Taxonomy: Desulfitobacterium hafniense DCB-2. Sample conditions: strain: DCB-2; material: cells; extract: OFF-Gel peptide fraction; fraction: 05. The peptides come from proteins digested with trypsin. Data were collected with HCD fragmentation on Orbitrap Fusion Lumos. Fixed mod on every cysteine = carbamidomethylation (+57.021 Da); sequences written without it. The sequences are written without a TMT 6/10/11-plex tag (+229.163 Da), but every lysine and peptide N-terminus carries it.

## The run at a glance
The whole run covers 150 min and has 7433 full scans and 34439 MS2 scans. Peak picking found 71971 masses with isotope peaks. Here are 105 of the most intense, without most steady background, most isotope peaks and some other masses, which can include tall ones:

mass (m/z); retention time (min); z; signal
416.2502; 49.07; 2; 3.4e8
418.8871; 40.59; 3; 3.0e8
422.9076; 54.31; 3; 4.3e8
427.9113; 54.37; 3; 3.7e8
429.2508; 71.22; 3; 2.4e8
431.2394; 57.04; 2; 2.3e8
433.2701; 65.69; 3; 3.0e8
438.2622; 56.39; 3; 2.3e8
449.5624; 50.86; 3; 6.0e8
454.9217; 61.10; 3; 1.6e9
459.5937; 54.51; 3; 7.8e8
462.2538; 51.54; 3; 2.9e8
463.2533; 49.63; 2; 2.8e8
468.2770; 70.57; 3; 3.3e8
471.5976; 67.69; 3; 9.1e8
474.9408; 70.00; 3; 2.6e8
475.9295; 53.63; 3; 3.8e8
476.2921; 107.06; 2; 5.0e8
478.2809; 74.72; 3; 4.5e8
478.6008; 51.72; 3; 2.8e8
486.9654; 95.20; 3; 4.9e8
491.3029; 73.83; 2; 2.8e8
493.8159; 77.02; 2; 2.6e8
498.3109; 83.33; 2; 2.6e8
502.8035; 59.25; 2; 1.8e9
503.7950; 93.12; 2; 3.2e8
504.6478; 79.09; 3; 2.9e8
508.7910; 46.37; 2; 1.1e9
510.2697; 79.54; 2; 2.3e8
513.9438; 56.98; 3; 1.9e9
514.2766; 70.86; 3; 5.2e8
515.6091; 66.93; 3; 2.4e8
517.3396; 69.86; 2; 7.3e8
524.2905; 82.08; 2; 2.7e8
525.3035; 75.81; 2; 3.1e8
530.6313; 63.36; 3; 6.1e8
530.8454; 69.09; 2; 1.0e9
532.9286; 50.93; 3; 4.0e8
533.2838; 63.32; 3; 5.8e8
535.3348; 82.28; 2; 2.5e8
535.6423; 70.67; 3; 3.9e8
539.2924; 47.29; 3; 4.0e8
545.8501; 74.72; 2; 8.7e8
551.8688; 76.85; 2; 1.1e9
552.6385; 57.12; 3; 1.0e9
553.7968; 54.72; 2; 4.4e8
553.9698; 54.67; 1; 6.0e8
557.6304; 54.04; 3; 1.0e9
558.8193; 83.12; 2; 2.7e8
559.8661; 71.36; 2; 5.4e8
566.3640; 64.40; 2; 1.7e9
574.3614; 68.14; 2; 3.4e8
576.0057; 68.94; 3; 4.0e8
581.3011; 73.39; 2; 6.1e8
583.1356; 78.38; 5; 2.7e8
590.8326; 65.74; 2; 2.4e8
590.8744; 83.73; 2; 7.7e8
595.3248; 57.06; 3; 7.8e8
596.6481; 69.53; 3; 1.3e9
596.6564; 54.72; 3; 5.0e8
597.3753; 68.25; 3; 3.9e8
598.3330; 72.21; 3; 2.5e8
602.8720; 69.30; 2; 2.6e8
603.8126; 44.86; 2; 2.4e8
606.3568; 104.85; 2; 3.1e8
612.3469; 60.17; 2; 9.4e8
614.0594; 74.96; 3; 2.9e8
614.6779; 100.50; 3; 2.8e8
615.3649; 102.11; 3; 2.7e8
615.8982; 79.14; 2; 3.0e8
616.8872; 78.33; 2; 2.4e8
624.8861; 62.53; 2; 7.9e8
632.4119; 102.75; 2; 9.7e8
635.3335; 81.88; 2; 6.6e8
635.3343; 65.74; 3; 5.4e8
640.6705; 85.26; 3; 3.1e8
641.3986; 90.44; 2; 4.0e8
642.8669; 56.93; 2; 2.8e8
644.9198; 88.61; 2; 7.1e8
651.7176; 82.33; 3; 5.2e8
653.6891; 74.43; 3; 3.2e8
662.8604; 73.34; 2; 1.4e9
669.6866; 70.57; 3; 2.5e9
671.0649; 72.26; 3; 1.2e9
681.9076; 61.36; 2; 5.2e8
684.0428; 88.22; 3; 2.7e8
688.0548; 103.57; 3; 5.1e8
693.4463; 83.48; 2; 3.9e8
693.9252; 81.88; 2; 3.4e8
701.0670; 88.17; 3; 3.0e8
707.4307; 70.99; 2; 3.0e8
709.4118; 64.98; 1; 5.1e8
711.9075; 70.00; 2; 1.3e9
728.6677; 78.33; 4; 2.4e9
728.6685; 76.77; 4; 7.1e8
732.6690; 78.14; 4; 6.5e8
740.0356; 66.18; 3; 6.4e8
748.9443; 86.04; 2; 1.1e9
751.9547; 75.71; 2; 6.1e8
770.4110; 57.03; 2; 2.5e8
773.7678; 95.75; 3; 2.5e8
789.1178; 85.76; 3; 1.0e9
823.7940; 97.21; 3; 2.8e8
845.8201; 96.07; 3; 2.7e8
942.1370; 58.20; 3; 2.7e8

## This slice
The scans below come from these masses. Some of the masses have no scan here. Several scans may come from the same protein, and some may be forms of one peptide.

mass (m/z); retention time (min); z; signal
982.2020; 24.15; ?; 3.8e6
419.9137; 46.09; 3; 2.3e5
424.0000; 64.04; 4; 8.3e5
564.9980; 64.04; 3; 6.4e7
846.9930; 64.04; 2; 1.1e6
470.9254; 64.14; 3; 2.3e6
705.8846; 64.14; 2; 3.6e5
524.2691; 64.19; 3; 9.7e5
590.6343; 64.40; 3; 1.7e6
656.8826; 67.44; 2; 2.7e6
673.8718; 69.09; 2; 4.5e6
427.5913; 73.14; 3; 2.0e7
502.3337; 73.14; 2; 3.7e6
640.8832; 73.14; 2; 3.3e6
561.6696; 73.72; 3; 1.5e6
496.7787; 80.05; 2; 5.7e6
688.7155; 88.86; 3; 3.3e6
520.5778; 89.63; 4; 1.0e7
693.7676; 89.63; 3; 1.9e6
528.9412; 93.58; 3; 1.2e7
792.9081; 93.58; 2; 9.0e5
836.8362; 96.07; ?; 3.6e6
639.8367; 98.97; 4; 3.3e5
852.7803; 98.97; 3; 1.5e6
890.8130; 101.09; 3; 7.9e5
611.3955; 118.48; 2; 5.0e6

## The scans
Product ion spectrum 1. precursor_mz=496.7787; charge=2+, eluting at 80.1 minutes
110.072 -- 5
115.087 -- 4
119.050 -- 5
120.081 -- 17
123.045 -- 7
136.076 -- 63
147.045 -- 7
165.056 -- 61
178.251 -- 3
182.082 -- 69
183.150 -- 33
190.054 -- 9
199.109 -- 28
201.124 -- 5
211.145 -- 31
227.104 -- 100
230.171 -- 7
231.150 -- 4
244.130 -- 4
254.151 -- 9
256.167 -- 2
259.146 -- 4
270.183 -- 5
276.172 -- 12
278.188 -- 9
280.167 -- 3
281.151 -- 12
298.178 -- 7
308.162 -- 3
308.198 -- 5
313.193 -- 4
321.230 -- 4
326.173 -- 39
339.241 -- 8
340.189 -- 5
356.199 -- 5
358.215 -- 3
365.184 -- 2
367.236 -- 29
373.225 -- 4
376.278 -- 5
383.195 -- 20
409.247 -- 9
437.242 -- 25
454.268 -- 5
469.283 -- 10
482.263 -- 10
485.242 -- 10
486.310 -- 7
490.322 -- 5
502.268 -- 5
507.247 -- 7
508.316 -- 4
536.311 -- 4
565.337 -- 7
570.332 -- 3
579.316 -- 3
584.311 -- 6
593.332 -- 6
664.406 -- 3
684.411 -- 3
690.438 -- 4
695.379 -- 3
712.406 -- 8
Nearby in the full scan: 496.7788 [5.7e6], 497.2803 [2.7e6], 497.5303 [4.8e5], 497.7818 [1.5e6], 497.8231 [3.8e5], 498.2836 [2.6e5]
Explained peaks: none made
Peptide call: unidentified

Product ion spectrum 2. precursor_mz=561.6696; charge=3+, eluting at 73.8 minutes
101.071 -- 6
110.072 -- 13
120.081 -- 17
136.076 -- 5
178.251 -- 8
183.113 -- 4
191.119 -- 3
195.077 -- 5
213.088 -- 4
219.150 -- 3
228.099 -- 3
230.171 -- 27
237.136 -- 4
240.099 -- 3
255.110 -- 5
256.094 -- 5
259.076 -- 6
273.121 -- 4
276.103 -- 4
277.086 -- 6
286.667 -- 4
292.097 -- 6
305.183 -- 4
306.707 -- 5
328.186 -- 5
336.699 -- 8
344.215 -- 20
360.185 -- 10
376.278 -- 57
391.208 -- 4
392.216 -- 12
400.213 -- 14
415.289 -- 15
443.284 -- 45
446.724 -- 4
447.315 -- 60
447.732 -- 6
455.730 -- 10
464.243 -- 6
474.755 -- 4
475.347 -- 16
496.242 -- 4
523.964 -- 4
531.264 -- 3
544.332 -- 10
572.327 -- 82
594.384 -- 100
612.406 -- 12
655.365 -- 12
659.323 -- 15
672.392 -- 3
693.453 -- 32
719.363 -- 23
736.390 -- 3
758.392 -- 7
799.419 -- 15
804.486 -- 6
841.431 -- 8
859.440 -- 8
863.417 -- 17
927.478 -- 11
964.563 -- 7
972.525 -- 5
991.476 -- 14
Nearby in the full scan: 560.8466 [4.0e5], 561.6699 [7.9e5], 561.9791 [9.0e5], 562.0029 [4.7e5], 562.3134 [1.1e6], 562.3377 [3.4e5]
Explained peaks: 376.278 [y1], 475.347 [y2], 612.406 [y3], 306.707 [y3 2+], 531.264 [b3], 659.323 [b4], 758.392 [b5], 859.440 [b6], 972.525 [b7], 841.431 [b6-H2O], 101.071 [imm(Q)], 110.072 [imm(H)], 230.171 [tag ion]
Peptide call: DEGQVTLVHVK, probability 99%
From: ABC transporter related (Dhaf_2246, B8FSR6)

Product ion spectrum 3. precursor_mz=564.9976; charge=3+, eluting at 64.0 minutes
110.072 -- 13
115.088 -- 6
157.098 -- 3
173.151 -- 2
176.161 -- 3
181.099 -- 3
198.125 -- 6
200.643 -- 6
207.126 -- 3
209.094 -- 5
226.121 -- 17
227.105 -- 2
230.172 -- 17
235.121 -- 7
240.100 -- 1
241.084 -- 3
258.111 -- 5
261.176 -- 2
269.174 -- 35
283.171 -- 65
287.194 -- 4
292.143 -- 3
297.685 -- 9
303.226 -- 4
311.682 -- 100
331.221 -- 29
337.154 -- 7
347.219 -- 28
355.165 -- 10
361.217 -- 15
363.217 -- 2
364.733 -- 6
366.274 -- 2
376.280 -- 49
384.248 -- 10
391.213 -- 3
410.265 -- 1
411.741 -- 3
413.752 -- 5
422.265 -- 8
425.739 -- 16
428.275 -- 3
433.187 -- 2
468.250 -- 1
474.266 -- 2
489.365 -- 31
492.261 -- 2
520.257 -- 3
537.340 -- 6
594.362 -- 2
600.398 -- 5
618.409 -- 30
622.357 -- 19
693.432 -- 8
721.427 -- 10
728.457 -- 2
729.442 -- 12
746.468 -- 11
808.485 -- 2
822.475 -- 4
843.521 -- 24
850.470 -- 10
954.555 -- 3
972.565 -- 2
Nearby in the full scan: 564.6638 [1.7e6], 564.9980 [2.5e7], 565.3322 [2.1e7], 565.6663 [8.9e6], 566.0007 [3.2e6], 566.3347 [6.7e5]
Explained peaks: 376.280 [y1], 489.365 [y2], 618.409 [y3], 746.468 [y4], 843.521 [y5], 422.265 [y5 2+], 972.565 [y6], 331.221 [b1], 428.275 [b2], 283.171 [b3 2+], 622.357 [b4], 311.682 [b4 2+], 721.427 [b5], 361.217 [b5 2+], 850.470 [b6], 425.739 [b6 2+], 474.266 [b7 2+], 600.398 [y3-H2O], 728.457 [y4-H2O], 729.442 [y4-NH3], 364.733 [y4-H2O 2+], 413.752 [y5-NH3 2+], 954.555 [y6-H2O], 410.265 [b2-H2O], 303.226 [a1], 537.340 [a3], 594.362 [a4], 693.432 [a5], 822.475 [a6], 157.098 [int. GV], 198.125 [int. PQ-CO], 207.126 [int. PH-CO], 209.094 [int. EP-H2O], 226.121 [int. PQ], 227.105 [int. EP], 235.121 [int. PH], 240.100 [int. QE-H2O], 258.111 [int. QE], 292.143 [int. PHG], 337.154 [int. EPQ-H2O], 355.165 [int. EPQ], 391.213 [int. PHGV], 468.250 [int. PQEI], 520.257 [int. PHGVE], 110.072 [imm(H)], 230.172 [tag ion]
Peptide call: TPHGVEPQEIK, probability 99%
From: Endonuclease MutS2 (mutS2, B8G0M9)

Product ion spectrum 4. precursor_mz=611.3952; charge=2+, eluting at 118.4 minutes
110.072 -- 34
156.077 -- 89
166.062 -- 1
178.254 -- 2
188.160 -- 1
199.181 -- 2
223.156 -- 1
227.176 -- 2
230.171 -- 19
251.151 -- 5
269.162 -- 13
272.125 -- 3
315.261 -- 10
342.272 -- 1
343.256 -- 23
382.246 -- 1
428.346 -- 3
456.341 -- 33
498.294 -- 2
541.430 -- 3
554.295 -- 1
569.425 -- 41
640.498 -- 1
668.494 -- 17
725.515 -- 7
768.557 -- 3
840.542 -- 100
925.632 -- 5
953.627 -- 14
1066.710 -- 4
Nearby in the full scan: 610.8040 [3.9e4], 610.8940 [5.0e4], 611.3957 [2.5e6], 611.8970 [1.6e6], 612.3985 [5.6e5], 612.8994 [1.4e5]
Explained peaks: 156.077 [y1], 269.162 [y2], 382.246 [y3], 554.295 [y5], 343.256 [b1], 456.341 [b2], 569.425 [b3], 668.494 [b4], 725.515 [b5], 840.542 [b6], 953.627 [b7], 1066.710 [b8], 251.151 [y2-H2O], 315.261 [a1], 428.346 [a2], 541.430 [a3], 640.498 [a4], 925.632 [a7], 199.181 [int. LL-CO], 227.176 [int. LL], 272.125 [int. VGD], 110.072 [imm(H)], 230.171 [tag ion]
Peptide call: ILLVGDILH, probability 99%
From: Aspartate carbamoyltransferase catalytic subunit (pyrB, B8FT13)

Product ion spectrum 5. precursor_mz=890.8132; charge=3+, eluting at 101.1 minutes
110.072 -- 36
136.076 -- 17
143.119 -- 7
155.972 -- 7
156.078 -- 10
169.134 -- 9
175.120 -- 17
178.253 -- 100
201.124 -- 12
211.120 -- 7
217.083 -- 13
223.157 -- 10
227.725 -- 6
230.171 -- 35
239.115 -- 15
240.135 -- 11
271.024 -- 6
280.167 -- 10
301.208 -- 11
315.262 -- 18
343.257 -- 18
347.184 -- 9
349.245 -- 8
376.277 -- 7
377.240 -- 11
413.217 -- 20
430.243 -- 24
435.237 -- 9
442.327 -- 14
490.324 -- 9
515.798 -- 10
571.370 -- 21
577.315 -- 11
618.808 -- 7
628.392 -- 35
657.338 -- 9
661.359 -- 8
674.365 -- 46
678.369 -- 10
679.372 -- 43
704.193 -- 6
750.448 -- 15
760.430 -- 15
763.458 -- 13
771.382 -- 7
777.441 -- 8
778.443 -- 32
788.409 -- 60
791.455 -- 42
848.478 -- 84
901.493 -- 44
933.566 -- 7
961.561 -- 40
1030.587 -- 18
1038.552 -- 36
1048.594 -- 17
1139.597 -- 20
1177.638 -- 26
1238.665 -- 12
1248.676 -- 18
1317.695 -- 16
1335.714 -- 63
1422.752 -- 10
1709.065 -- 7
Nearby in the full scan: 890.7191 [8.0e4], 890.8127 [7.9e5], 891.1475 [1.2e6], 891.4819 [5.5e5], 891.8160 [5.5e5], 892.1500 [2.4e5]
Explained peaks: 175.120 [y1], 430.243 [y4], 577.315 [y5], 674.365 [y6], 788.409 [y7], 901.493 [y8], 1038.552 [y9], 1139.597 [y10], 1238.665 [y11], 1422.752 [y13], 343.257 [b1], 442.327 [b2], 571.370 [b3], 628.392 [b4], 791.455 [b5], 848.478 [b6], 961.561 [b7], 1048.594 [b8], 1177.638 [b9], 1248.676 [b10], 1335.714 [b11], 413.217 [y4-NH3], 657.338 [y6-NH3], 771.382 [y7-NH3], 1030.587 [b8-H2O], 1317.695 [b11-H2O], 315.262 [a1], 763.458 [a5], 933.566 [a7], 201.124 [int. LS], 211.120 [int. TH-CO], 217.083 [int. SE], 239.115 [int. TH], 435.237 [int. PVTH], 110.072 [imm(H)], 136.076 [imm(Y)], 230.171 [tag ion]
Peptide call: LVEGYGLSEASPVTHINPFPSAR, probability 99%
From: AMP-dependent synthetase and ligase (Dhaf_3638, B8FQW8)

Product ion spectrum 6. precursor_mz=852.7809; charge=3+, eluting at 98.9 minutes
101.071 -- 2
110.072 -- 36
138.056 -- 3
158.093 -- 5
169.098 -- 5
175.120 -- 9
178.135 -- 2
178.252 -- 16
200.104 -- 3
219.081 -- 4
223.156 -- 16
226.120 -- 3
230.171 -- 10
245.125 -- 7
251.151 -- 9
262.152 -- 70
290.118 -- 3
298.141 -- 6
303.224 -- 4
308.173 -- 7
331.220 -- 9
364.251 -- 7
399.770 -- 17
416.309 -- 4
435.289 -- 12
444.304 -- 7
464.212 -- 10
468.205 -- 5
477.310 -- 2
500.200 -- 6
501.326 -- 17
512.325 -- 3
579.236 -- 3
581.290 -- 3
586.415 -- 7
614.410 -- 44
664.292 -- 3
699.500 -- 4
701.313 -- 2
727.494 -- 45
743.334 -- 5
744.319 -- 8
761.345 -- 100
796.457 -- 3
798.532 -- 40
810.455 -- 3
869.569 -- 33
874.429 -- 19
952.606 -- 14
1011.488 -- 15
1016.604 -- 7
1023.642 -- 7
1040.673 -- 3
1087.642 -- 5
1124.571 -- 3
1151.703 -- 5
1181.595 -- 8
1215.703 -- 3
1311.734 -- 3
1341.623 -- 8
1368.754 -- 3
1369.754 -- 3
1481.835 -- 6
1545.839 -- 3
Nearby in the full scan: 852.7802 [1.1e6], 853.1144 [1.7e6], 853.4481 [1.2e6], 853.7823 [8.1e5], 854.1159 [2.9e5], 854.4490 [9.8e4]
Explained peaks: 175.120 [y1], 262.152 [y2], 464.212 [y4], 664.292 [y6], 761.345 [y7], 874.429 [y8], 1011.488 [y9], 1124.571 [y10], 1181.595 [y11], 1341.623 [y12], 331.220 [b1], 444.304 [b2], 501.326 [b3], 614.410 [b4], 727.494 [b5], 798.532 [b6], 869.569 [b7], 1016.604 [b8], 1087.642 [b9], 1215.703 [b10], 1545.839 [b13], 158.093 [y1-NH3], 245.125 [y2-NH3], 743.334 [y7-H2O], 744.319 [y7-NH3], 952.606 [b8-CH4SO], 1023.642 [b9-CH4SO], 1151.703 [b10-CH4SO], 1311.734 [b11-CH4SO], 1368.754 [b12-CH4SO], 1481.835 [b13-CH4SO], 303.224 [a1], 416.309 [a2], 586.415 [a4], 699.500 [a5], 169.098 [int. PA], 200.104 [int. AQ], 219.081 [int. AM[+15.9949]], 223.156 [int. LH-CO], 251.151 [int. LH], 290.118 [int. AAM[+15.9949]], 298.141 [int. PAE], 308.173 [int. GLH], 468.205 [int. CGLH], 500.200 [int. PAESD], 101.071 [imm(Q)], 110.072 [imm(H)], 230.171 [tag ion], 1369.754 [b12-CH4SO M+1]
Peptide call: TIGLLAAM[+15.9949]AQCGLHIPAESDSR, probability 99%
From: Endonuclease MutS2 (mutS2, B8G0M9)

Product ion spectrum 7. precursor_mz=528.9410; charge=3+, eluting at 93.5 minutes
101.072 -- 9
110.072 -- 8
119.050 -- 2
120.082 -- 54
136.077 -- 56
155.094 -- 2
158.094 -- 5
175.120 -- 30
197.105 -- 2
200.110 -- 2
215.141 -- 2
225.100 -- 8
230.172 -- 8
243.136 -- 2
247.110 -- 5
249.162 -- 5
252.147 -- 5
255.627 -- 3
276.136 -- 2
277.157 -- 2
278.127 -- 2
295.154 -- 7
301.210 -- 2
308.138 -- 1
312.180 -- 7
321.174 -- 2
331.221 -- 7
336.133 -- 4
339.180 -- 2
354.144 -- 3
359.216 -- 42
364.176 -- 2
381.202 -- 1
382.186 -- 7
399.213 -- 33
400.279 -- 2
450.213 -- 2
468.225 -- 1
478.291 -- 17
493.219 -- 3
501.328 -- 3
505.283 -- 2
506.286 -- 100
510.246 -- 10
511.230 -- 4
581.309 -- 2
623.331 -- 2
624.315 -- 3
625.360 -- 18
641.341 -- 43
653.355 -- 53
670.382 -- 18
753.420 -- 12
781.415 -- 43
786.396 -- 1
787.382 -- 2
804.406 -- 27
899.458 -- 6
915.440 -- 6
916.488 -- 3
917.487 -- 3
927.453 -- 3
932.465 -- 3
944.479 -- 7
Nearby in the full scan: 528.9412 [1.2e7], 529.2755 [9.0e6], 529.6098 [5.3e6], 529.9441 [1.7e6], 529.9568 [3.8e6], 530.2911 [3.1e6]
Explained peaks: 175.120 [y1], 312.180 [y2], 399.213 [y3], 200.110 [y3 2+], 641.341 [y5], 321.174 [y5 2+], 804.406 [y6], 932.465 [y7], 359.216 [b1], 506.286 [b2], 653.355 [b3], 781.415 [b4], 944.479 [b5], 158.094 [y1-NH3], 295.154 [y2-NH3], 381.202 [y3-H2O], 382.186 [y3-NH3], 510.246 [y4-H2O], 511.230 [y4-NH3], 255.627 [y4-H2O 2+], 623.331 [y5-H2O], 624.315 [y5-NH3], 786.396 [y6-H2O], 787.382 [y6-NH3], 915.440 [y7-NH3], 927.453 [b5-NH3], 331.221 [a1], 478.291 [a2], 625.360 [a3], 753.420 [a4], 916.488 [a5], 197.105 [int. SH-CO], 215.141 [int. LE-CO], 225.100 [int. SH], 243.136 [int. LE], 249.162 [int. YL-CO], 276.136 [int. FQ], 277.157 [int. YL], 336.133 [int. ESH-H2O], 354.144 [int. ESH], 101.072 [imm(Q)], 110.072 [imm(H)], 120.082 [imm(F)], 136.077 [imm(Y)], 230.172 [tag ion], 917.487 [a5 M+1]
Peptide call: EFFQYLESHR, probability 99%
From: GCN5-related N-acetyltransferase (Dhaf_3246, B8G1L2)

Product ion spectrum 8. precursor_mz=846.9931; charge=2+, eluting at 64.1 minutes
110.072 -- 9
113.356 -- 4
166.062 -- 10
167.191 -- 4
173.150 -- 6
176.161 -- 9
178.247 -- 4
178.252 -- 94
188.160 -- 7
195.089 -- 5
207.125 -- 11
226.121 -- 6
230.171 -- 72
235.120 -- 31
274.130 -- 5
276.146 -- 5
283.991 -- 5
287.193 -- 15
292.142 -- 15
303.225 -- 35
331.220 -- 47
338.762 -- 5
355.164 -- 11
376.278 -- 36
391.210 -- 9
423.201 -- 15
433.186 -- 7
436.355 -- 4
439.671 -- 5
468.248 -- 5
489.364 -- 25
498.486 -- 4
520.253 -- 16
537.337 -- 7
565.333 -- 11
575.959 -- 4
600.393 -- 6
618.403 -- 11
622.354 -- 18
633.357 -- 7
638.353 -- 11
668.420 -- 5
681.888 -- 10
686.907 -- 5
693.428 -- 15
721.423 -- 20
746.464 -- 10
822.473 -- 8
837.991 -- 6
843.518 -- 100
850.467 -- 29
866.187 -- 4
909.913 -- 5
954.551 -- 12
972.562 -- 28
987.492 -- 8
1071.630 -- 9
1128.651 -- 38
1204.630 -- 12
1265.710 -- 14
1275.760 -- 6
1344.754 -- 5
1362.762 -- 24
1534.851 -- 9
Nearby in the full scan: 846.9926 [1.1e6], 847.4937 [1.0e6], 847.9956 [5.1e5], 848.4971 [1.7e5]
The same neutral mass as scan 3, in a different charge state and at about the same time. Shared peaks include that scan's b5, b6, y1, y2, y3, y4, y5 and y6.
Explained peaks: 376.278 [y1], 489.364 [y2], 618.403 [y3], 746.464 [y4], 843.518 [y5], 972.562 [y6], 1071.630 [y7], 1128.651 [y8], 1265.710 [y9], 633.357 [y9 2+], 1362.762 [y10], 681.888 [y10 2+], 331.220 [b1], 565.333 [b3], 622.354 [b4], 721.423 [b5], 850.467 [b6], 1204.630 [b9], 600.393 [y3-H2O], 954.551 [y6-H2O], 1344.754 [y10-H2O], 303.225 [a1], 537.337 [a3], 693.428 [a5], 822.473 [a6], 837.991 [prec-H2O 2+], 195.089 [int. HG], 207.125 [int. PH-CO], 226.121 [int. PQ], 235.120 [int. PH], 292.142 [int. PHG], 355.164 [int. EPQ], 391.210 [int. PHGV], 423.201 [int. HGVE], 468.248 [int. PQEI], 520.253 [int. PHGVE], 110.072 [imm(H)], 230.171 [tag ion]
Peptide call: TPHGVEPQEIK, probability 99%
From: Endonuclease MutS2 (mutS2, B8G0M9)

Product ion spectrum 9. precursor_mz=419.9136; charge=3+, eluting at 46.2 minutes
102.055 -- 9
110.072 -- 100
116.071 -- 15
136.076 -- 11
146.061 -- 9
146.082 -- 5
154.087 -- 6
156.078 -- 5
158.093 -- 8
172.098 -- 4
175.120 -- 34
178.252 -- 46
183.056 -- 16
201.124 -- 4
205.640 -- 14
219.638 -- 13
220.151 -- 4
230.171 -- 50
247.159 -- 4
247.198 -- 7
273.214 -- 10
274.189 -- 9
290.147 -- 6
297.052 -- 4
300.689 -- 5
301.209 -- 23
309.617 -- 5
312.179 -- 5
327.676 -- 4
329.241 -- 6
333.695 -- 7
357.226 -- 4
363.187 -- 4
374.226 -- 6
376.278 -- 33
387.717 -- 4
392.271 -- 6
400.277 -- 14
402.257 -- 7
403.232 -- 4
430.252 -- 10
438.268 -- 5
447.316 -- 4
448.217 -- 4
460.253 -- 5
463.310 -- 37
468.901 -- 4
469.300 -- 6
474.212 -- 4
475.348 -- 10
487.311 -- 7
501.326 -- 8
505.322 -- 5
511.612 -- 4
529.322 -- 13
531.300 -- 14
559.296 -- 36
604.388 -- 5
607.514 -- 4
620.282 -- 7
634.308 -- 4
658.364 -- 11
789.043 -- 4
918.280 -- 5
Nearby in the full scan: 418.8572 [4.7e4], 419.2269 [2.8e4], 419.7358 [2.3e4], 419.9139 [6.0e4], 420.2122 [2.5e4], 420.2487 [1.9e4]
Explained peaks: 376.278 [y1], 475.348 [y2], 604.388 [y3], 301.209 [b1], 438.268 [b2], 219.638 [b2 2+], 327.676 [b4 2+], 273.214 [a1], 102.055 [imm(E)], 110.072 [imm(H)], 230.171 [tag ion]
Peptide call: AHTDEVK, probability 55%
From: Transcriptional regulator, CdaR (Dhaf_3770, B8FRM6), if the peptide is right

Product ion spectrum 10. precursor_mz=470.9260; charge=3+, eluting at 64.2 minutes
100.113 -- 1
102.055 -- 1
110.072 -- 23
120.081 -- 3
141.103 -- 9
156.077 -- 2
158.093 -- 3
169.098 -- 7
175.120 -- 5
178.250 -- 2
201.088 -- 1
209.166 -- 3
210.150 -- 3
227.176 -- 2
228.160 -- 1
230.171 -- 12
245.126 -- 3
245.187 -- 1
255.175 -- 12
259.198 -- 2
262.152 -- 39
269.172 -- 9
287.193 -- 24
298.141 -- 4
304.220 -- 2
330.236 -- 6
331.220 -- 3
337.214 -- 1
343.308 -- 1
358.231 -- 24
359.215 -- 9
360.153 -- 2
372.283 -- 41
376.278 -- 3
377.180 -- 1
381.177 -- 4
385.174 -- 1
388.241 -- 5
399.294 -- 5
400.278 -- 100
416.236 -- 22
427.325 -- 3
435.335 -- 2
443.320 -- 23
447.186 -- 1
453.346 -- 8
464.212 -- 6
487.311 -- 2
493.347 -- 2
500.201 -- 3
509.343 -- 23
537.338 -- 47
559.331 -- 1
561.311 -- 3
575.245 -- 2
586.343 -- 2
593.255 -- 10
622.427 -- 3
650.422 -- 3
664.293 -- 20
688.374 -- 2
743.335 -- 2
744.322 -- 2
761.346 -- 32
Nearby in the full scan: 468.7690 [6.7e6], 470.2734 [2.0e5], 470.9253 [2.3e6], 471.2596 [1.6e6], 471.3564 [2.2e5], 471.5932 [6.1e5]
Compared with scan 6, this peptide measures about 1145.56 Da lighter. The peaks in common include that scan's y1, y2, y4, y6 and y7. Shifted by that mass: scan 6's b13 to 400.278 (b2 here).
Explained peaks: 175.120 [y1], 262.152 [y2], 377.180 [y3], 464.212 [y4], 593.255 [y5], 664.293 [y6], 761.346 [y7], 381.177 [y7 2+], 287.193 [b1], 400.278 [b2], 537.338 [b3], 269.172 [b3 2+], 650.422 [b4], 158.093 [y1-NH3], 245.126 [y2-NH3], 360.153 [y3-NH3], 447.186 [y4-NH3], 575.245 [y5-H2O], 743.335 [y7-H2O], 744.322 [y7-NH3], 259.198 [a1], 372.283 [a2], 509.343 [a3], 622.427 [a4], 141.103 [int. PA-CO], 169.098 [int. PA], 201.088 [int. AE], 298.141 [int. PAE], 385.174 [int. PAES], 500.201 [int. PAESD], 102.055 [imm(E)], 110.072 [imm(H)], 230.171 [tag ion]
Peptide call: GLHIPAESDSR, probability 99%
From: Endonuclease MutS2 (mutS2, B8G0M9)

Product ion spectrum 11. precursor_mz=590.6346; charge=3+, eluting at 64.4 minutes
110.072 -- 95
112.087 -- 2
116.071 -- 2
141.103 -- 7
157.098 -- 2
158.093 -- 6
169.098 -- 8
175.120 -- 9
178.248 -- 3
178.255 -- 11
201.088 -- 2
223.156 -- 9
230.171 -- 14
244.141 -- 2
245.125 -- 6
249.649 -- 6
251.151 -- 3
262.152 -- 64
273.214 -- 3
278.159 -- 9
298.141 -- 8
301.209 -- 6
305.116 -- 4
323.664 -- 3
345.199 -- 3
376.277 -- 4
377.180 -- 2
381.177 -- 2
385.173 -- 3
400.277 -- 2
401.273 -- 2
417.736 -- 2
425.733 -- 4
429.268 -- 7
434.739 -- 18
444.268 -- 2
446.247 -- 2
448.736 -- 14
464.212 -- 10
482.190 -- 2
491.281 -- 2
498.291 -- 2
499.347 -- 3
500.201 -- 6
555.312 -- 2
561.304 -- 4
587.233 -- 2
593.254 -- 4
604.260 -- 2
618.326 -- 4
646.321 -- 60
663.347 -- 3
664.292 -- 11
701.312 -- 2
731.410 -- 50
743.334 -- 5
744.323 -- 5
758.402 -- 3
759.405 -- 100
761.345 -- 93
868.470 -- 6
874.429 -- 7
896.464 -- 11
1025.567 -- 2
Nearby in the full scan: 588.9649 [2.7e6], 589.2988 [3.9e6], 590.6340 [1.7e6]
Against scan 10, this peptide measures about 359.13 Da heavier. The peaks in common include that scan's y1, y2, y3, y4, y5, y6, y7 and y7 2+. Shifted by that mass, divided by the ion's charge: that scan's b1 to 646.321 (b4 here), b2 to 759.405 (b5 here), b3 to 896.464 (b6 here), b3 2+ to 448.736 (b6 2+ here).
Explained peaks: 175.120 [y1], 262.152 [y2], 377.180 [y3], 464.212 [y4], 593.254 [y5], 664.292 [y6], 761.345 [y7], 381.177 [y7 2+], 874.429 [y8], 301.209 [b1], 429.268 [b2], 646.321 [b4], 759.405 [b5], 896.464 [b6], 448.736 [b6 2+], 158.093 [y1-NH3], 244.141 [y2-H2O], 245.125 [y2-NH3], 743.334 [y7-H2O], 744.323 [y7-NH3], 273.214 [a1], 401.273 [a2], 561.304 [a3], 618.326 [a4], 731.410 [a5], 868.470 [a6], 141.103 [int. PA-CO], 169.098 [int. PA], 201.088 [int. AE], 223.156 [int. LH-CO], 251.151 [int. LH], 298.141 [int. PAE], 385.173 [int. PAES], 500.201 [int. PAESD], 587.233 [int. PAESDS], 110.072 [imm(H)], 112.087 [imm(R-NH3)], 230.171 [tag ion]
Peptide call: AQCGLHIPAESDSR, probability 99%
From: Endonuclease MutS2 (mutS2, B8G0M9)

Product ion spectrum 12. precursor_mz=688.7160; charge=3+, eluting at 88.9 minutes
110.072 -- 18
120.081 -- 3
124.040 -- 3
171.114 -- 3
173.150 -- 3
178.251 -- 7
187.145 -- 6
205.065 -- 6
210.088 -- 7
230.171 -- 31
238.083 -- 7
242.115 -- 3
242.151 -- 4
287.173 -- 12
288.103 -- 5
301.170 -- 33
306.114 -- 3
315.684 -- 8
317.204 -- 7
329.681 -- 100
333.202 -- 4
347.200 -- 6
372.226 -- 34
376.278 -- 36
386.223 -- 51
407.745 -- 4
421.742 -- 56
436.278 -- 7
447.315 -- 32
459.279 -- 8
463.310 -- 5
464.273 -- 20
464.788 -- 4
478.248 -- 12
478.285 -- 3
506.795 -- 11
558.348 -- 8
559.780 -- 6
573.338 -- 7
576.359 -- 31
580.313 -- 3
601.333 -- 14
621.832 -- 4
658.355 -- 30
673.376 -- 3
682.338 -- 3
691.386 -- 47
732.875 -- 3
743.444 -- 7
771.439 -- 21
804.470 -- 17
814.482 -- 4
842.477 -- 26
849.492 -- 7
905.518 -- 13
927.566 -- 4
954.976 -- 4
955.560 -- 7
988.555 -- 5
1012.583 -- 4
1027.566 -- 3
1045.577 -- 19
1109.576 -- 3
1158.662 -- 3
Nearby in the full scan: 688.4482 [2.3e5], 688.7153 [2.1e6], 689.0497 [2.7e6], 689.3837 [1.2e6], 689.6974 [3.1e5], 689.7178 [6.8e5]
Explained peaks: 376.278 [y1], 447.315 [y2], 576.359 [y3], 691.386 [y4], 804.470 [y5], 905.518 [y6], 1109.576 [y8], 317.204 [b1], 464.273 [b2], 601.333 [b3], 301.170 [b3 2+], 658.355 [b4], 329.681 [b4 2+], 771.439 [b5], 386.223 [b5 2+], 842.477 [b6], 421.742 [b6 2+], 955.560 [b7], 478.285 [b7 2+], 1012.583 [b8], 506.795 [b8 2+], 580.313 [b9 2+], 558.348 [y3-H2O], 673.376 [y4-H2O], 988.555 [y7-CH4SO], 1045.577 [y8-CH4SO], 1158.662 [y9-CH4SO], 621.832 [b10-H2O 2+], 436.278 [a2], 573.338 [a3], 743.444 [a5], 814.482 [a6], 927.566 [a7], 171.114 [int. GL], 205.065 [int. GM[+15.9949]], 242.151 [int. GLA], 288.103 [int. GM[+15.9949]T-H2O], 306.114 [int. GM[+15.9949]T], 110.072 [imm(H)], 120.081 [imm(F)], 230.171 [tag ion]
Peptide call: SFHGLAIGM[+15.9949]TLDEAK, probability 99%
From: Prokaryotic membrane lipoprotein lipid attachment site profile (Dhaf_1643, B8FPG4)

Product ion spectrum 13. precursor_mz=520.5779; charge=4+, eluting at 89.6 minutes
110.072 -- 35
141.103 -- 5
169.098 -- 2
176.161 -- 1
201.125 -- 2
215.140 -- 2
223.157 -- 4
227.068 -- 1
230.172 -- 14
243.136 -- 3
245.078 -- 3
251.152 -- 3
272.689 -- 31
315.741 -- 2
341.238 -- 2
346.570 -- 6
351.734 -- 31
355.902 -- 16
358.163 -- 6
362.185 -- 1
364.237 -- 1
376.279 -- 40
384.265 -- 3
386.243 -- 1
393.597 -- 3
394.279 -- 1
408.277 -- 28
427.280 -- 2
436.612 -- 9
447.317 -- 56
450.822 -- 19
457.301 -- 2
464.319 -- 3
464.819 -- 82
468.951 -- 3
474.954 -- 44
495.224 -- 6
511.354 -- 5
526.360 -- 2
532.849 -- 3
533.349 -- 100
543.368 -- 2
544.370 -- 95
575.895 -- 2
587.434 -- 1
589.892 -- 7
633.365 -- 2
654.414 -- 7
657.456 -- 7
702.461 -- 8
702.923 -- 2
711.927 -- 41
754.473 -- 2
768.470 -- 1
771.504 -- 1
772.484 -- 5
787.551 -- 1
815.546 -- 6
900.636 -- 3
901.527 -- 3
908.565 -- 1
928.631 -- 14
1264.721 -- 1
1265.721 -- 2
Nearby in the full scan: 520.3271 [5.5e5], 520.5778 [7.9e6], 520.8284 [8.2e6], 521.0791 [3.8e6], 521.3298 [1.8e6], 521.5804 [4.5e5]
Explained peaks: 376.279 [y1], 447.317 [y2], 544.370 [y3], 272.689 [y3 2+], 657.456 [y4], 772.484 [y5], 901.527 [y6], 587.434 [b1], 702.461 [b2], 351.734 [b2 2+], 815.546 [b3], 408.277 [b3 2+], 928.631 [b4], 464.819 [b4 2+], 533.349 [b5 2+], 355.902 [b5 3+], 589.892 [b6 2+], 393.597 [b6 3+], 654.414 [b7 2+], 436.612 [b7 3+], 711.927 [b8 2+], 474.954 [b8 3+], 768.470 [b9 2+], 526.360 [y3-H2O], 754.473 [y5-H2O], 702.923 [b8-H2O 2+], 787.551 [a3], 900.636 [a4], 141.103 [int. PA-CO], 169.098 [int. PA], 215.140 [int. IE-CO], 223.157 [int. LH-CO], 227.068 [int. ED-H2O], 243.136 [int. IE], 245.078 [int. ED], 251.152 [int. LH], 358.163 [int. IED], 364.237 [int. LLH], 495.224 [int. HIED], 110.072 [imm(H)], 230.172 [tag ion]
Peptide call: KDLLHIEDLPAK, probability 99%
From: Aspartate carbamoyltransferase catalytic subunit (pyrB, B8FT13)

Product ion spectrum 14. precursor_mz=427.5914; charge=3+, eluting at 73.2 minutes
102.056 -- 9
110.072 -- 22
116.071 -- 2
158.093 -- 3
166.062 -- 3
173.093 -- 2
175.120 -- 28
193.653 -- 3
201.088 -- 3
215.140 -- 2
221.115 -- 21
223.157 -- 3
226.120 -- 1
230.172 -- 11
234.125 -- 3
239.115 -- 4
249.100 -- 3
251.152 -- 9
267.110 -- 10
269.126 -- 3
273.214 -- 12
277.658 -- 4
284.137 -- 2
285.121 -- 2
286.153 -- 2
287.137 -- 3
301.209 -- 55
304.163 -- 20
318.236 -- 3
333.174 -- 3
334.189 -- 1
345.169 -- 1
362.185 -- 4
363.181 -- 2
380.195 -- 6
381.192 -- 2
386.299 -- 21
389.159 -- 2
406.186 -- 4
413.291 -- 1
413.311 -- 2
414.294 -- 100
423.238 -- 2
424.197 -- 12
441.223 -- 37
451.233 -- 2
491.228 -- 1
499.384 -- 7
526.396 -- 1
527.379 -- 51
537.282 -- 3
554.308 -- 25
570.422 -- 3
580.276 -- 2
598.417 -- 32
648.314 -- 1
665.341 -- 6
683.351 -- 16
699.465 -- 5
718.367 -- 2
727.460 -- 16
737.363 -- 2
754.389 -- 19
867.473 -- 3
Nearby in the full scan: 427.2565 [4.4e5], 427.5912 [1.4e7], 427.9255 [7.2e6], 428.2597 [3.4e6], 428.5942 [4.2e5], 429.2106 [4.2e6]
Explained peaks: 175.120 [y1], 304.163 [y2], 441.223 [y3], 221.115 [y3 2+], 554.308 [y4], 277.658 [y4 2+], 683.351 [y5], 754.389 [y6], 867.473 [y7], 301.209 [b1], 414.294 [b2], 527.379 [b3], 598.417 [b4], 727.460 [b5], 158.093 [y1-NH3], 286.153 [y2-H2O], 287.137 [y2-NH3], 424.197 [y3-NH3], 537.282 [y4-NH3], 665.341 [y5-H2O], 333.174 [y5-H2O 2+], 737.363 [y6-NH3], 273.214 [a1], 386.299 [a2], 499.384 [a3], 570.422 [a4], 699.465 [a5], 173.093 [int. AE-CO], 201.088 [int. AE], 223.157 [int. LH-CO], 239.115 [int. HE-CO], 249.100 [int. HE-H2O], 251.152 [int. LH], 267.110 [int. HE], 362.185 [int. ELH-H2O], 380.195 [int. ELH], 451.233 [int. AELH], 102.056 [imm(E)], 110.072 [imm(H)], 230.172 [tag ion]
Peptide call: AIIAELHER, probability 99%
From: Endonuclease MutS2 (mutS2, B8G0M9)

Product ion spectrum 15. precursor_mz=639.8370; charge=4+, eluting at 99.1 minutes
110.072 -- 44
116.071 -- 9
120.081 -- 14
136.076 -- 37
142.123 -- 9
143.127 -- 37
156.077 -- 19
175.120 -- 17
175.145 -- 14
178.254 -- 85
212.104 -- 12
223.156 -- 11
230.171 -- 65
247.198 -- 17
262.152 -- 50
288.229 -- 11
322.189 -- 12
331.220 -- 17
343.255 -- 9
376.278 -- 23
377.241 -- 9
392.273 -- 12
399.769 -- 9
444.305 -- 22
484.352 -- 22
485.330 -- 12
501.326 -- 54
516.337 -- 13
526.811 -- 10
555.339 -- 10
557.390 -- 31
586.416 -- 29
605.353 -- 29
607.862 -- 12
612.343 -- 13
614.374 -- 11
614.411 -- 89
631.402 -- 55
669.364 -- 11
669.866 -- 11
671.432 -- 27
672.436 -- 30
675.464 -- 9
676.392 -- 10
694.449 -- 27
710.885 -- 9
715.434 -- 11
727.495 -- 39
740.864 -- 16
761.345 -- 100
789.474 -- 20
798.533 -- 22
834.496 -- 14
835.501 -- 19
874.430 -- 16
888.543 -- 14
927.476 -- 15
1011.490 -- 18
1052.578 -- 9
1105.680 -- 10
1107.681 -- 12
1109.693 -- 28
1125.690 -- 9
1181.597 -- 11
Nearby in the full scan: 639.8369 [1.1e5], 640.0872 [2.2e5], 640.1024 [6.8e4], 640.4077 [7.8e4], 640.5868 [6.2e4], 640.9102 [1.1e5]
Same neutral mass as scan 6, at another charge and at about the same time. The peaks in common include that scan's b5, b6, y1, y2, y7, y8, y9 and y11.
Explained peaks: 175.120 [y1], 262.152 [y2], 761.345 [y7], 874.430 [y8], 1011.490 [y9], 1181.597 [y11], 331.220 [b1], 444.305 [b2], 501.326 [b3], 614.411 [b4], 727.495 [b5], 798.533 [b6], 586.416 [a4], 110.072 [imm(H)], 230.171 [tag ion]
Peptide call: TIGLLAAM[+15.9949]AQCGLHIPAESDSR, probability 99%
From: Endonuclease MutS2 (mutS2, B8G0M9)

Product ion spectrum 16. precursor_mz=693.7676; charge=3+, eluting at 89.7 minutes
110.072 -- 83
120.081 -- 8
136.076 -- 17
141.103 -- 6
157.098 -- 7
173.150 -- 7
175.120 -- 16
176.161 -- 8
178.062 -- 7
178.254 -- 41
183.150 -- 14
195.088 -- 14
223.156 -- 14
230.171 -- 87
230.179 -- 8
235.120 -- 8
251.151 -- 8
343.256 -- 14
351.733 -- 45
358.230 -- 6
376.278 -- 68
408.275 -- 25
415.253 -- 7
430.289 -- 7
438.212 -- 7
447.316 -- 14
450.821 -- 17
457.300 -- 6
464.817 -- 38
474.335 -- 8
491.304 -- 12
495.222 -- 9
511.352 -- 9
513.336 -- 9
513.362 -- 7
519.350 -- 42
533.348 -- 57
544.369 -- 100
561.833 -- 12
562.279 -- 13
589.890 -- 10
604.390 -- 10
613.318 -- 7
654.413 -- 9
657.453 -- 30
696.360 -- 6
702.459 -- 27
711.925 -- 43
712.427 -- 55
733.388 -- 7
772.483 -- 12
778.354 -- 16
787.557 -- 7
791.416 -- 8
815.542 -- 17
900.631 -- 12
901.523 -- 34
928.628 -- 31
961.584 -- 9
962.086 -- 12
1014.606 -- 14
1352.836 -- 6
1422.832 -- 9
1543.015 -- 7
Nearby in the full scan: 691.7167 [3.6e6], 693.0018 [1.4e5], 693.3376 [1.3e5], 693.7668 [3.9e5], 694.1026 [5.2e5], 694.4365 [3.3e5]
Same neutral mass as scan 13, in a different charge state and at about the same time. The peaks in common include scan 13's b7 2+, b8 2+, y1, y2, y3, y4, y5 and y6.
Explained peaks: 376.278 [y1], 447.316 [y2], 544.369 [y3], 657.453 [y4], 772.483 [y5], 901.523 [y6], 1014.606 [y7], 702.459 [b2], 351.733 [b2 2+], 815.542 [b3], 408.275 [b3 2+], 928.628 [b4], 464.817 [b4 2+], 533.348 [b5 2+], 589.890 [b6 2+], 654.413 [b7 2+], 1422.832 [b8], 711.925 [b8 2+], 430.289 [y2-NH3], 900.631 [a4], 223.156 [int. LH-CO], 251.151 [int. LH], 495.222 [int. HIED], 110.072 [imm(H)], 230.171 [tag ion], 712.427 [b8 2+ M+1]
Peptide call: KDLLHIEDLPAK, probability 99%
From: Aspartate carbamoyltransferase catalytic subunit (pyrB, B8FT13)

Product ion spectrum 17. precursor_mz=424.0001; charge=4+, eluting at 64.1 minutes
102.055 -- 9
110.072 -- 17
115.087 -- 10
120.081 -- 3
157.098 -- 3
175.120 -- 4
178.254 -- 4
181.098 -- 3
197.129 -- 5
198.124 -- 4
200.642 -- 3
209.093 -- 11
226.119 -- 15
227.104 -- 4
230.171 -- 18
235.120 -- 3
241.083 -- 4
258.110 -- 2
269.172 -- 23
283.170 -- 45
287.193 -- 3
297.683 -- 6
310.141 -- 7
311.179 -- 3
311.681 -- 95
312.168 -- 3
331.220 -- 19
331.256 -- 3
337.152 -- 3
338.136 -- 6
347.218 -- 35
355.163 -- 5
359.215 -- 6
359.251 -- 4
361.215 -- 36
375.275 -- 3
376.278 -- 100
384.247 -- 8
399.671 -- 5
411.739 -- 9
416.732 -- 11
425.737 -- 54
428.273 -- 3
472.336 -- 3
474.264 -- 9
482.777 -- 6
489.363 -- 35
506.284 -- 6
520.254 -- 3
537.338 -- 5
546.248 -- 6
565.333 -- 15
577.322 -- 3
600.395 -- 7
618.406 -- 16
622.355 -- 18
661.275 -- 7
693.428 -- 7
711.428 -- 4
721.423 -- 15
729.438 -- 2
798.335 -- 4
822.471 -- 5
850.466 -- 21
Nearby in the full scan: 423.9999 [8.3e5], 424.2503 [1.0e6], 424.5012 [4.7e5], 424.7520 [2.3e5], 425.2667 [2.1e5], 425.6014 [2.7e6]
Same neutral mass as scan 3, in a different charge state and at about the same time. Shared peaks include scan 3's b5, b5 2+, b6, b6 2+, b7 2+, y1, y2 and y3.
Explained peaks: 376.278 [y1], 489.363 [y2], 618.406 [y3], 331.220 [b1], 428.273 [b2], 565.333 [b3], 283.170 [b3 2+], 622.355 [b4], 311.681 [b4 2+], 721.423 [b5], 361.215 [b5 2+], 850.466 [b6], 425.737 [b6 2+], 474.264 [b7 2+], 359.251 [y1-NH3], 472.336 [y2-NH3], 600.395 [y3-H2O], 729.438 [y4-NH3], 416.732 [b6-H2O 2+], 537.338 [a3], 693.428 [a5], 822.471 [a6], 157.098 [int. GV], 198.124 [int. PQ-CO], 209.093 [int. EP-H2O], 226.119 [int. PQ], 227.104 [int. EP], 235.120 [int. PH], 258.110 [int. QE], 337.152 [int. EPQ-H2O], 355.163 [int. EPQ], 520.254 [int. PHGVE], 102.055 [imm(E)], 110.072 [imm(H)], 230.171 [tag ion]
Peptide call: TPHGVEPQEIK, probability 99%
From: Endonuclease MutS2 (mutS2, B8G0M9)

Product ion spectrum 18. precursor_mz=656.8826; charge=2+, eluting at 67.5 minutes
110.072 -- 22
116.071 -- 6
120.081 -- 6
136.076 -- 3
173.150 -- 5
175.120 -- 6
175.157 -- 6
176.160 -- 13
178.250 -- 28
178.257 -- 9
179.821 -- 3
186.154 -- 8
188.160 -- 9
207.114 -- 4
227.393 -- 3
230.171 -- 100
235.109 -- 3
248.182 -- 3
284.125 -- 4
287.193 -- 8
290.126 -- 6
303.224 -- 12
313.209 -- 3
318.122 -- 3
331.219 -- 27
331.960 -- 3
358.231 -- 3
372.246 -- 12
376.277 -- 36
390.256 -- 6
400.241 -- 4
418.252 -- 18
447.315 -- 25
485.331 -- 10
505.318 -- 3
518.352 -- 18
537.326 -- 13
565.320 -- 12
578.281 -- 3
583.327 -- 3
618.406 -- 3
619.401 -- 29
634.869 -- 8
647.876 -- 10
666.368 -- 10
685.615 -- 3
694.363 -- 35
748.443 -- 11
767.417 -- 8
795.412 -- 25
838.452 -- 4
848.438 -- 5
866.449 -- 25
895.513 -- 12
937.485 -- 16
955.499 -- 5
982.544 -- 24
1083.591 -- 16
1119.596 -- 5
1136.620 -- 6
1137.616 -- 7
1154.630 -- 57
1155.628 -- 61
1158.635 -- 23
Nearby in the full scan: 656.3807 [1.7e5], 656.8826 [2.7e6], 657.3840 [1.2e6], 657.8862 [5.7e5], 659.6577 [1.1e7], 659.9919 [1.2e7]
Explained peaks: 376.277 [y1], 447.315 [y2], 518.352 [y3], 619.401 [y4], 748.443 [y5], 895.513 [y6], 982.544 [y7], 331.219 [b1], 418.252 [b2], 565.320 [b3], 694.363 [b4], 795.412 [b5], 866.449 [b6], 937.485 [b7], 400.241 [b2-H2O], 848.438 [b6-H2O], 303.224 [a1], 390.256 [a2], 537.326 [a3], 666.368 [a4], 767.417 [a5], 838.452 [a6], 647.876 [prec-H2O 2+], 207.114 [int. SF-CO], 235.109 [int. SF], 120.081 [imm(F)], 230.171 [tag ion]
Peptide call: TSFETAAK, probability 99%
From: Aspartate carbamoyltransferase catalytic subunit (pyrB, B8FT13)

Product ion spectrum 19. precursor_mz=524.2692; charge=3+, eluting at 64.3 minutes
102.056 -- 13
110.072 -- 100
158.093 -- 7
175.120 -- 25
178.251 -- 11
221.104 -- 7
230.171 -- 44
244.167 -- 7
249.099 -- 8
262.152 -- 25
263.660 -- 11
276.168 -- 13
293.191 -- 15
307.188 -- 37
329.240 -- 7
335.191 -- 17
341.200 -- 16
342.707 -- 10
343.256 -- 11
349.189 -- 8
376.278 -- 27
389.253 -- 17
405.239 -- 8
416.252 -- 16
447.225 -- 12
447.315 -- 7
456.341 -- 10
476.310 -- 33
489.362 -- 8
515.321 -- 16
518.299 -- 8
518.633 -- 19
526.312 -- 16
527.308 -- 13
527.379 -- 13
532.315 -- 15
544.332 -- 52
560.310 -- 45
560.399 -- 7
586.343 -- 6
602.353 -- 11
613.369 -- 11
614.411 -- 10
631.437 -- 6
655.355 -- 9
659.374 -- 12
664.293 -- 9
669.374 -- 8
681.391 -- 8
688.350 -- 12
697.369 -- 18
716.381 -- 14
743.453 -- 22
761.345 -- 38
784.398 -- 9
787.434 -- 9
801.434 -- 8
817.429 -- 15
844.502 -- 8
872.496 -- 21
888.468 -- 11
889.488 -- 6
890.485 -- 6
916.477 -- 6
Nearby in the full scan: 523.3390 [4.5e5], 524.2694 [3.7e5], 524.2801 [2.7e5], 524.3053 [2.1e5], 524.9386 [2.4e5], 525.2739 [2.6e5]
Relative to scan 10, the neutral mass is about 160.03 Da heavier. The peaks in common include that scan's y1, y2, y6 and y7. Moved by the same mass, divided by the ion's charge: scan 10's b1 to 447.225 (b2 here), b2 to 560.310 (b3 here), b3 to 697.369 (b4 here), b3 2+ to 349.189 (b4 2+ here).
Explained peaks: 175.120 [y1], 262.152 [y2], 664.293 [y6], 761.345 [y7], 447.225 [b2], 560.310 [b3], 697.369 [b4], 349.189 [b4 2+], 158.093 [y1-NH3], 889.488 [b6-H2O], 532.315 [a3], 669.374 [a4], 102.056 [imm(E)], 110.072 [imm(H)], 230.171 [tag ion], 890.485 [b6-H2O M+1]
Peptide call: CGLHIPAESDSR, probability 99%
From: Endonuclease MutS2 (mutS2, B8G0M9)

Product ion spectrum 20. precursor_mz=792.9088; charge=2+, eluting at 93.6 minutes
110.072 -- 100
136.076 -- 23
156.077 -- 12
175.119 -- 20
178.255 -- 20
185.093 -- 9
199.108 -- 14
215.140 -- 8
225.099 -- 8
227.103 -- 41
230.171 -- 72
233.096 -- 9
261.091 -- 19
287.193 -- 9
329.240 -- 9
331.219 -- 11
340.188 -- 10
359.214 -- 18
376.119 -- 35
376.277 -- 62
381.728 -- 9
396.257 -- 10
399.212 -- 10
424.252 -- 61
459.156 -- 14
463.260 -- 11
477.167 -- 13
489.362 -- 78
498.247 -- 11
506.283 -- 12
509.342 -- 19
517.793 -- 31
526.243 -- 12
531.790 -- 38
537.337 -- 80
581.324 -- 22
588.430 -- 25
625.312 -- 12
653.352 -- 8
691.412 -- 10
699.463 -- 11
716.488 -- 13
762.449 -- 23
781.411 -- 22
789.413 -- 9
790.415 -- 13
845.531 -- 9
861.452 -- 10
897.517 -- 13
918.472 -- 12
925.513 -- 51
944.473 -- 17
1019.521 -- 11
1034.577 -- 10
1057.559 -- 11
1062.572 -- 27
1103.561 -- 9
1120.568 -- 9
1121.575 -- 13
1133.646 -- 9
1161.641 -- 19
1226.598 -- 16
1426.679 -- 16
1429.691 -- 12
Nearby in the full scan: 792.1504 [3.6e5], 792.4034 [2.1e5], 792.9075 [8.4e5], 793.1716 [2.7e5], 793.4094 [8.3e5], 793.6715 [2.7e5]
The same neutral mass as scan 7, in a different charge state and at about the same time. Recurring here: scan 7's b1, b2, b3, b4, b5, y1 and y3.
Explained peaks: 175.119 [y1], 399.212 [y3], 1226.598 [y9], 359.214 [b1], 506.283 [b2], 653.352 [b3], 781.411 [b4], 944.473 [b5], 1057.559 [b6], 331.219 [a1], 110.072 [imm(H)], 136.076 [imm(Y)], 230.171 [tag ion]
Peptide call: EFFQYLESHR, probability 99%
From: GCN5-related N-acetyltransferase (Dhaf_3246, B8G1L2)

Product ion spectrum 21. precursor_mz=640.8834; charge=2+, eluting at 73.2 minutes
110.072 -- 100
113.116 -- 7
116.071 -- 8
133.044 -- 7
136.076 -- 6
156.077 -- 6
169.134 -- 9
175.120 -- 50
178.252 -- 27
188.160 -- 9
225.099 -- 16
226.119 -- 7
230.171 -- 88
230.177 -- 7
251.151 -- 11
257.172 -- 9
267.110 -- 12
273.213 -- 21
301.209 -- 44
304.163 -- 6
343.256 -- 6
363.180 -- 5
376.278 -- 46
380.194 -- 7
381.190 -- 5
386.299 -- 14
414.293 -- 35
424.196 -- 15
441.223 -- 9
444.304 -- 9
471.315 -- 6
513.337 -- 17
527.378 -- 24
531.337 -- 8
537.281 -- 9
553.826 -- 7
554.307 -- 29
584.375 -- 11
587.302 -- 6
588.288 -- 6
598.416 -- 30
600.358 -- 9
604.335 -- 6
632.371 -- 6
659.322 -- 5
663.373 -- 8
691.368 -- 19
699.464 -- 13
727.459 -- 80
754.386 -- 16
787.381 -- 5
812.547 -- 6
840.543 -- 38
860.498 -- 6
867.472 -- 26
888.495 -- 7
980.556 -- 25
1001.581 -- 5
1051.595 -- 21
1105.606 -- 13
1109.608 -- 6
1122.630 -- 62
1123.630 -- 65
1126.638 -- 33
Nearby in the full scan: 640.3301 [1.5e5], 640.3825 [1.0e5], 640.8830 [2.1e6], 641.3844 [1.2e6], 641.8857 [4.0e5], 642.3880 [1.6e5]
The same neutral mass as scan 14, in a different charge state and at about the same time. Shared peaks include scan 14's b4, b5, y1, y2, y3, y4, y6 and y7.
Explained peaks: 175.120 [y1], 304.163 [y2], 441.223 [y3], 554.307 [y4], 754.386 [y6], 867.472 [y7], 980.556 [y8], 301.209 [b1], 414.293 [b2], 527.378 [b3], 598.416 [b4], 727.459 [b5], 840.543 [b6], 553.826 [b8 2+], 424.196 [y3-NH3], 537.281 [y4-NH3], 273.213 [a1], 386.299 [a2], 699.464 [a5], 812.547 [a6], 632.371 [prec-NH3 2+], 251.151 [int. LH], 267.110 [int. HE], 380.194 [int. ELH], 110.072 [imm(H)], 230.171 [tag ion]
Peptide call: AIIAELHER, probability 99%
From: Endonuclease MutS2 (mutS2, B8G0M9)

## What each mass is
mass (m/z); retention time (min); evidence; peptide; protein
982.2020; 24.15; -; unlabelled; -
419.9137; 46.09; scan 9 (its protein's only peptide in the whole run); AHTDEVK (uncertain); Transcriptional regulator, CdaR (B8FRM6), if the peptide is right (rests on one peptide)
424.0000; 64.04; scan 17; TPHGVEPQEIK; mutS2
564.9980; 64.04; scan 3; TPHGVEPQEIK; mutS2
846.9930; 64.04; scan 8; TPHGVEPQEIK; mutS2
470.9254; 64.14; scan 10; GLHIPAESDSR; mutS2
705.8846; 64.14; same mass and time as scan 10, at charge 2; GLHIPAESDSR; mutS2
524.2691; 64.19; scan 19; CGLHIPAESDSR; mutS2
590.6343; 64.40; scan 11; AQCGLHIPAESDSR; mutS2
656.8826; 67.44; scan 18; TSFETAAK; pyrB
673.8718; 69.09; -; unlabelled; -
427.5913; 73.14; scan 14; AIIAELHER; mutS2
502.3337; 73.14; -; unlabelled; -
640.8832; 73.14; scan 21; AIIAELHER; mutS2
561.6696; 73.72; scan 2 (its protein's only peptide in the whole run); DEGQVTLVHVK; ABC transporter related (B8FSR6) (rests on one peptide)
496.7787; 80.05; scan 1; unlabelled; -
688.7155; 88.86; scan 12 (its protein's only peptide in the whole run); SFHGLAIGM[+15.9949]TLDEAK; Prokaryotic membrane lipoprotein lipid attachment site profile (B8FPG4) (rests on one peptide)
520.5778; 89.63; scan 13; KDLLHIEDLPAK; pyrB
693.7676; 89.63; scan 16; KDLLHIEDLPAK; pyrB
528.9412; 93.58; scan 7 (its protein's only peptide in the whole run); EFFQYLESHR; GCN5-related N-acetyltransferase (B8G1L2) (rests on one peptide)
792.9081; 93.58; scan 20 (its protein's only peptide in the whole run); EFFQYLESHR; GCN5-related N-acetyltransferase (B8G1L2) (rests on one peptide)
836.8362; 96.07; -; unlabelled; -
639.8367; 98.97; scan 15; TIGLLAAM[+15.9949]AQCGLHIPAESDSR; mutS2
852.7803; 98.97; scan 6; TIGLLAAM[+15.9949]AQCGLHIPAESDSR; mutS2
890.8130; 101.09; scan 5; LVEGYGLSEASPVTHINPFPSAR; AMP-dependent synthetase and ligase (B8FQW8)
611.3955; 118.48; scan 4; ILLVGDILH; pyrB

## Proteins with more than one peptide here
- Scans 3, 6, 8, 10, 11, 14, 15, 17, 19 and 21: 6 peptides of Endonuclease MutS2 (mutS2, B8G0M9). These scans cover residues 345-366, 430-438 and 629-639 of its 789 residues.
- Scans 4, 13, 16 and 18: 3 peptides of Aspartate carbamoyltransferase catalytic subunit (pyrB, B8FT13). These scans cover residues 6-17, 61-68 and 159-167 of its 312 residues.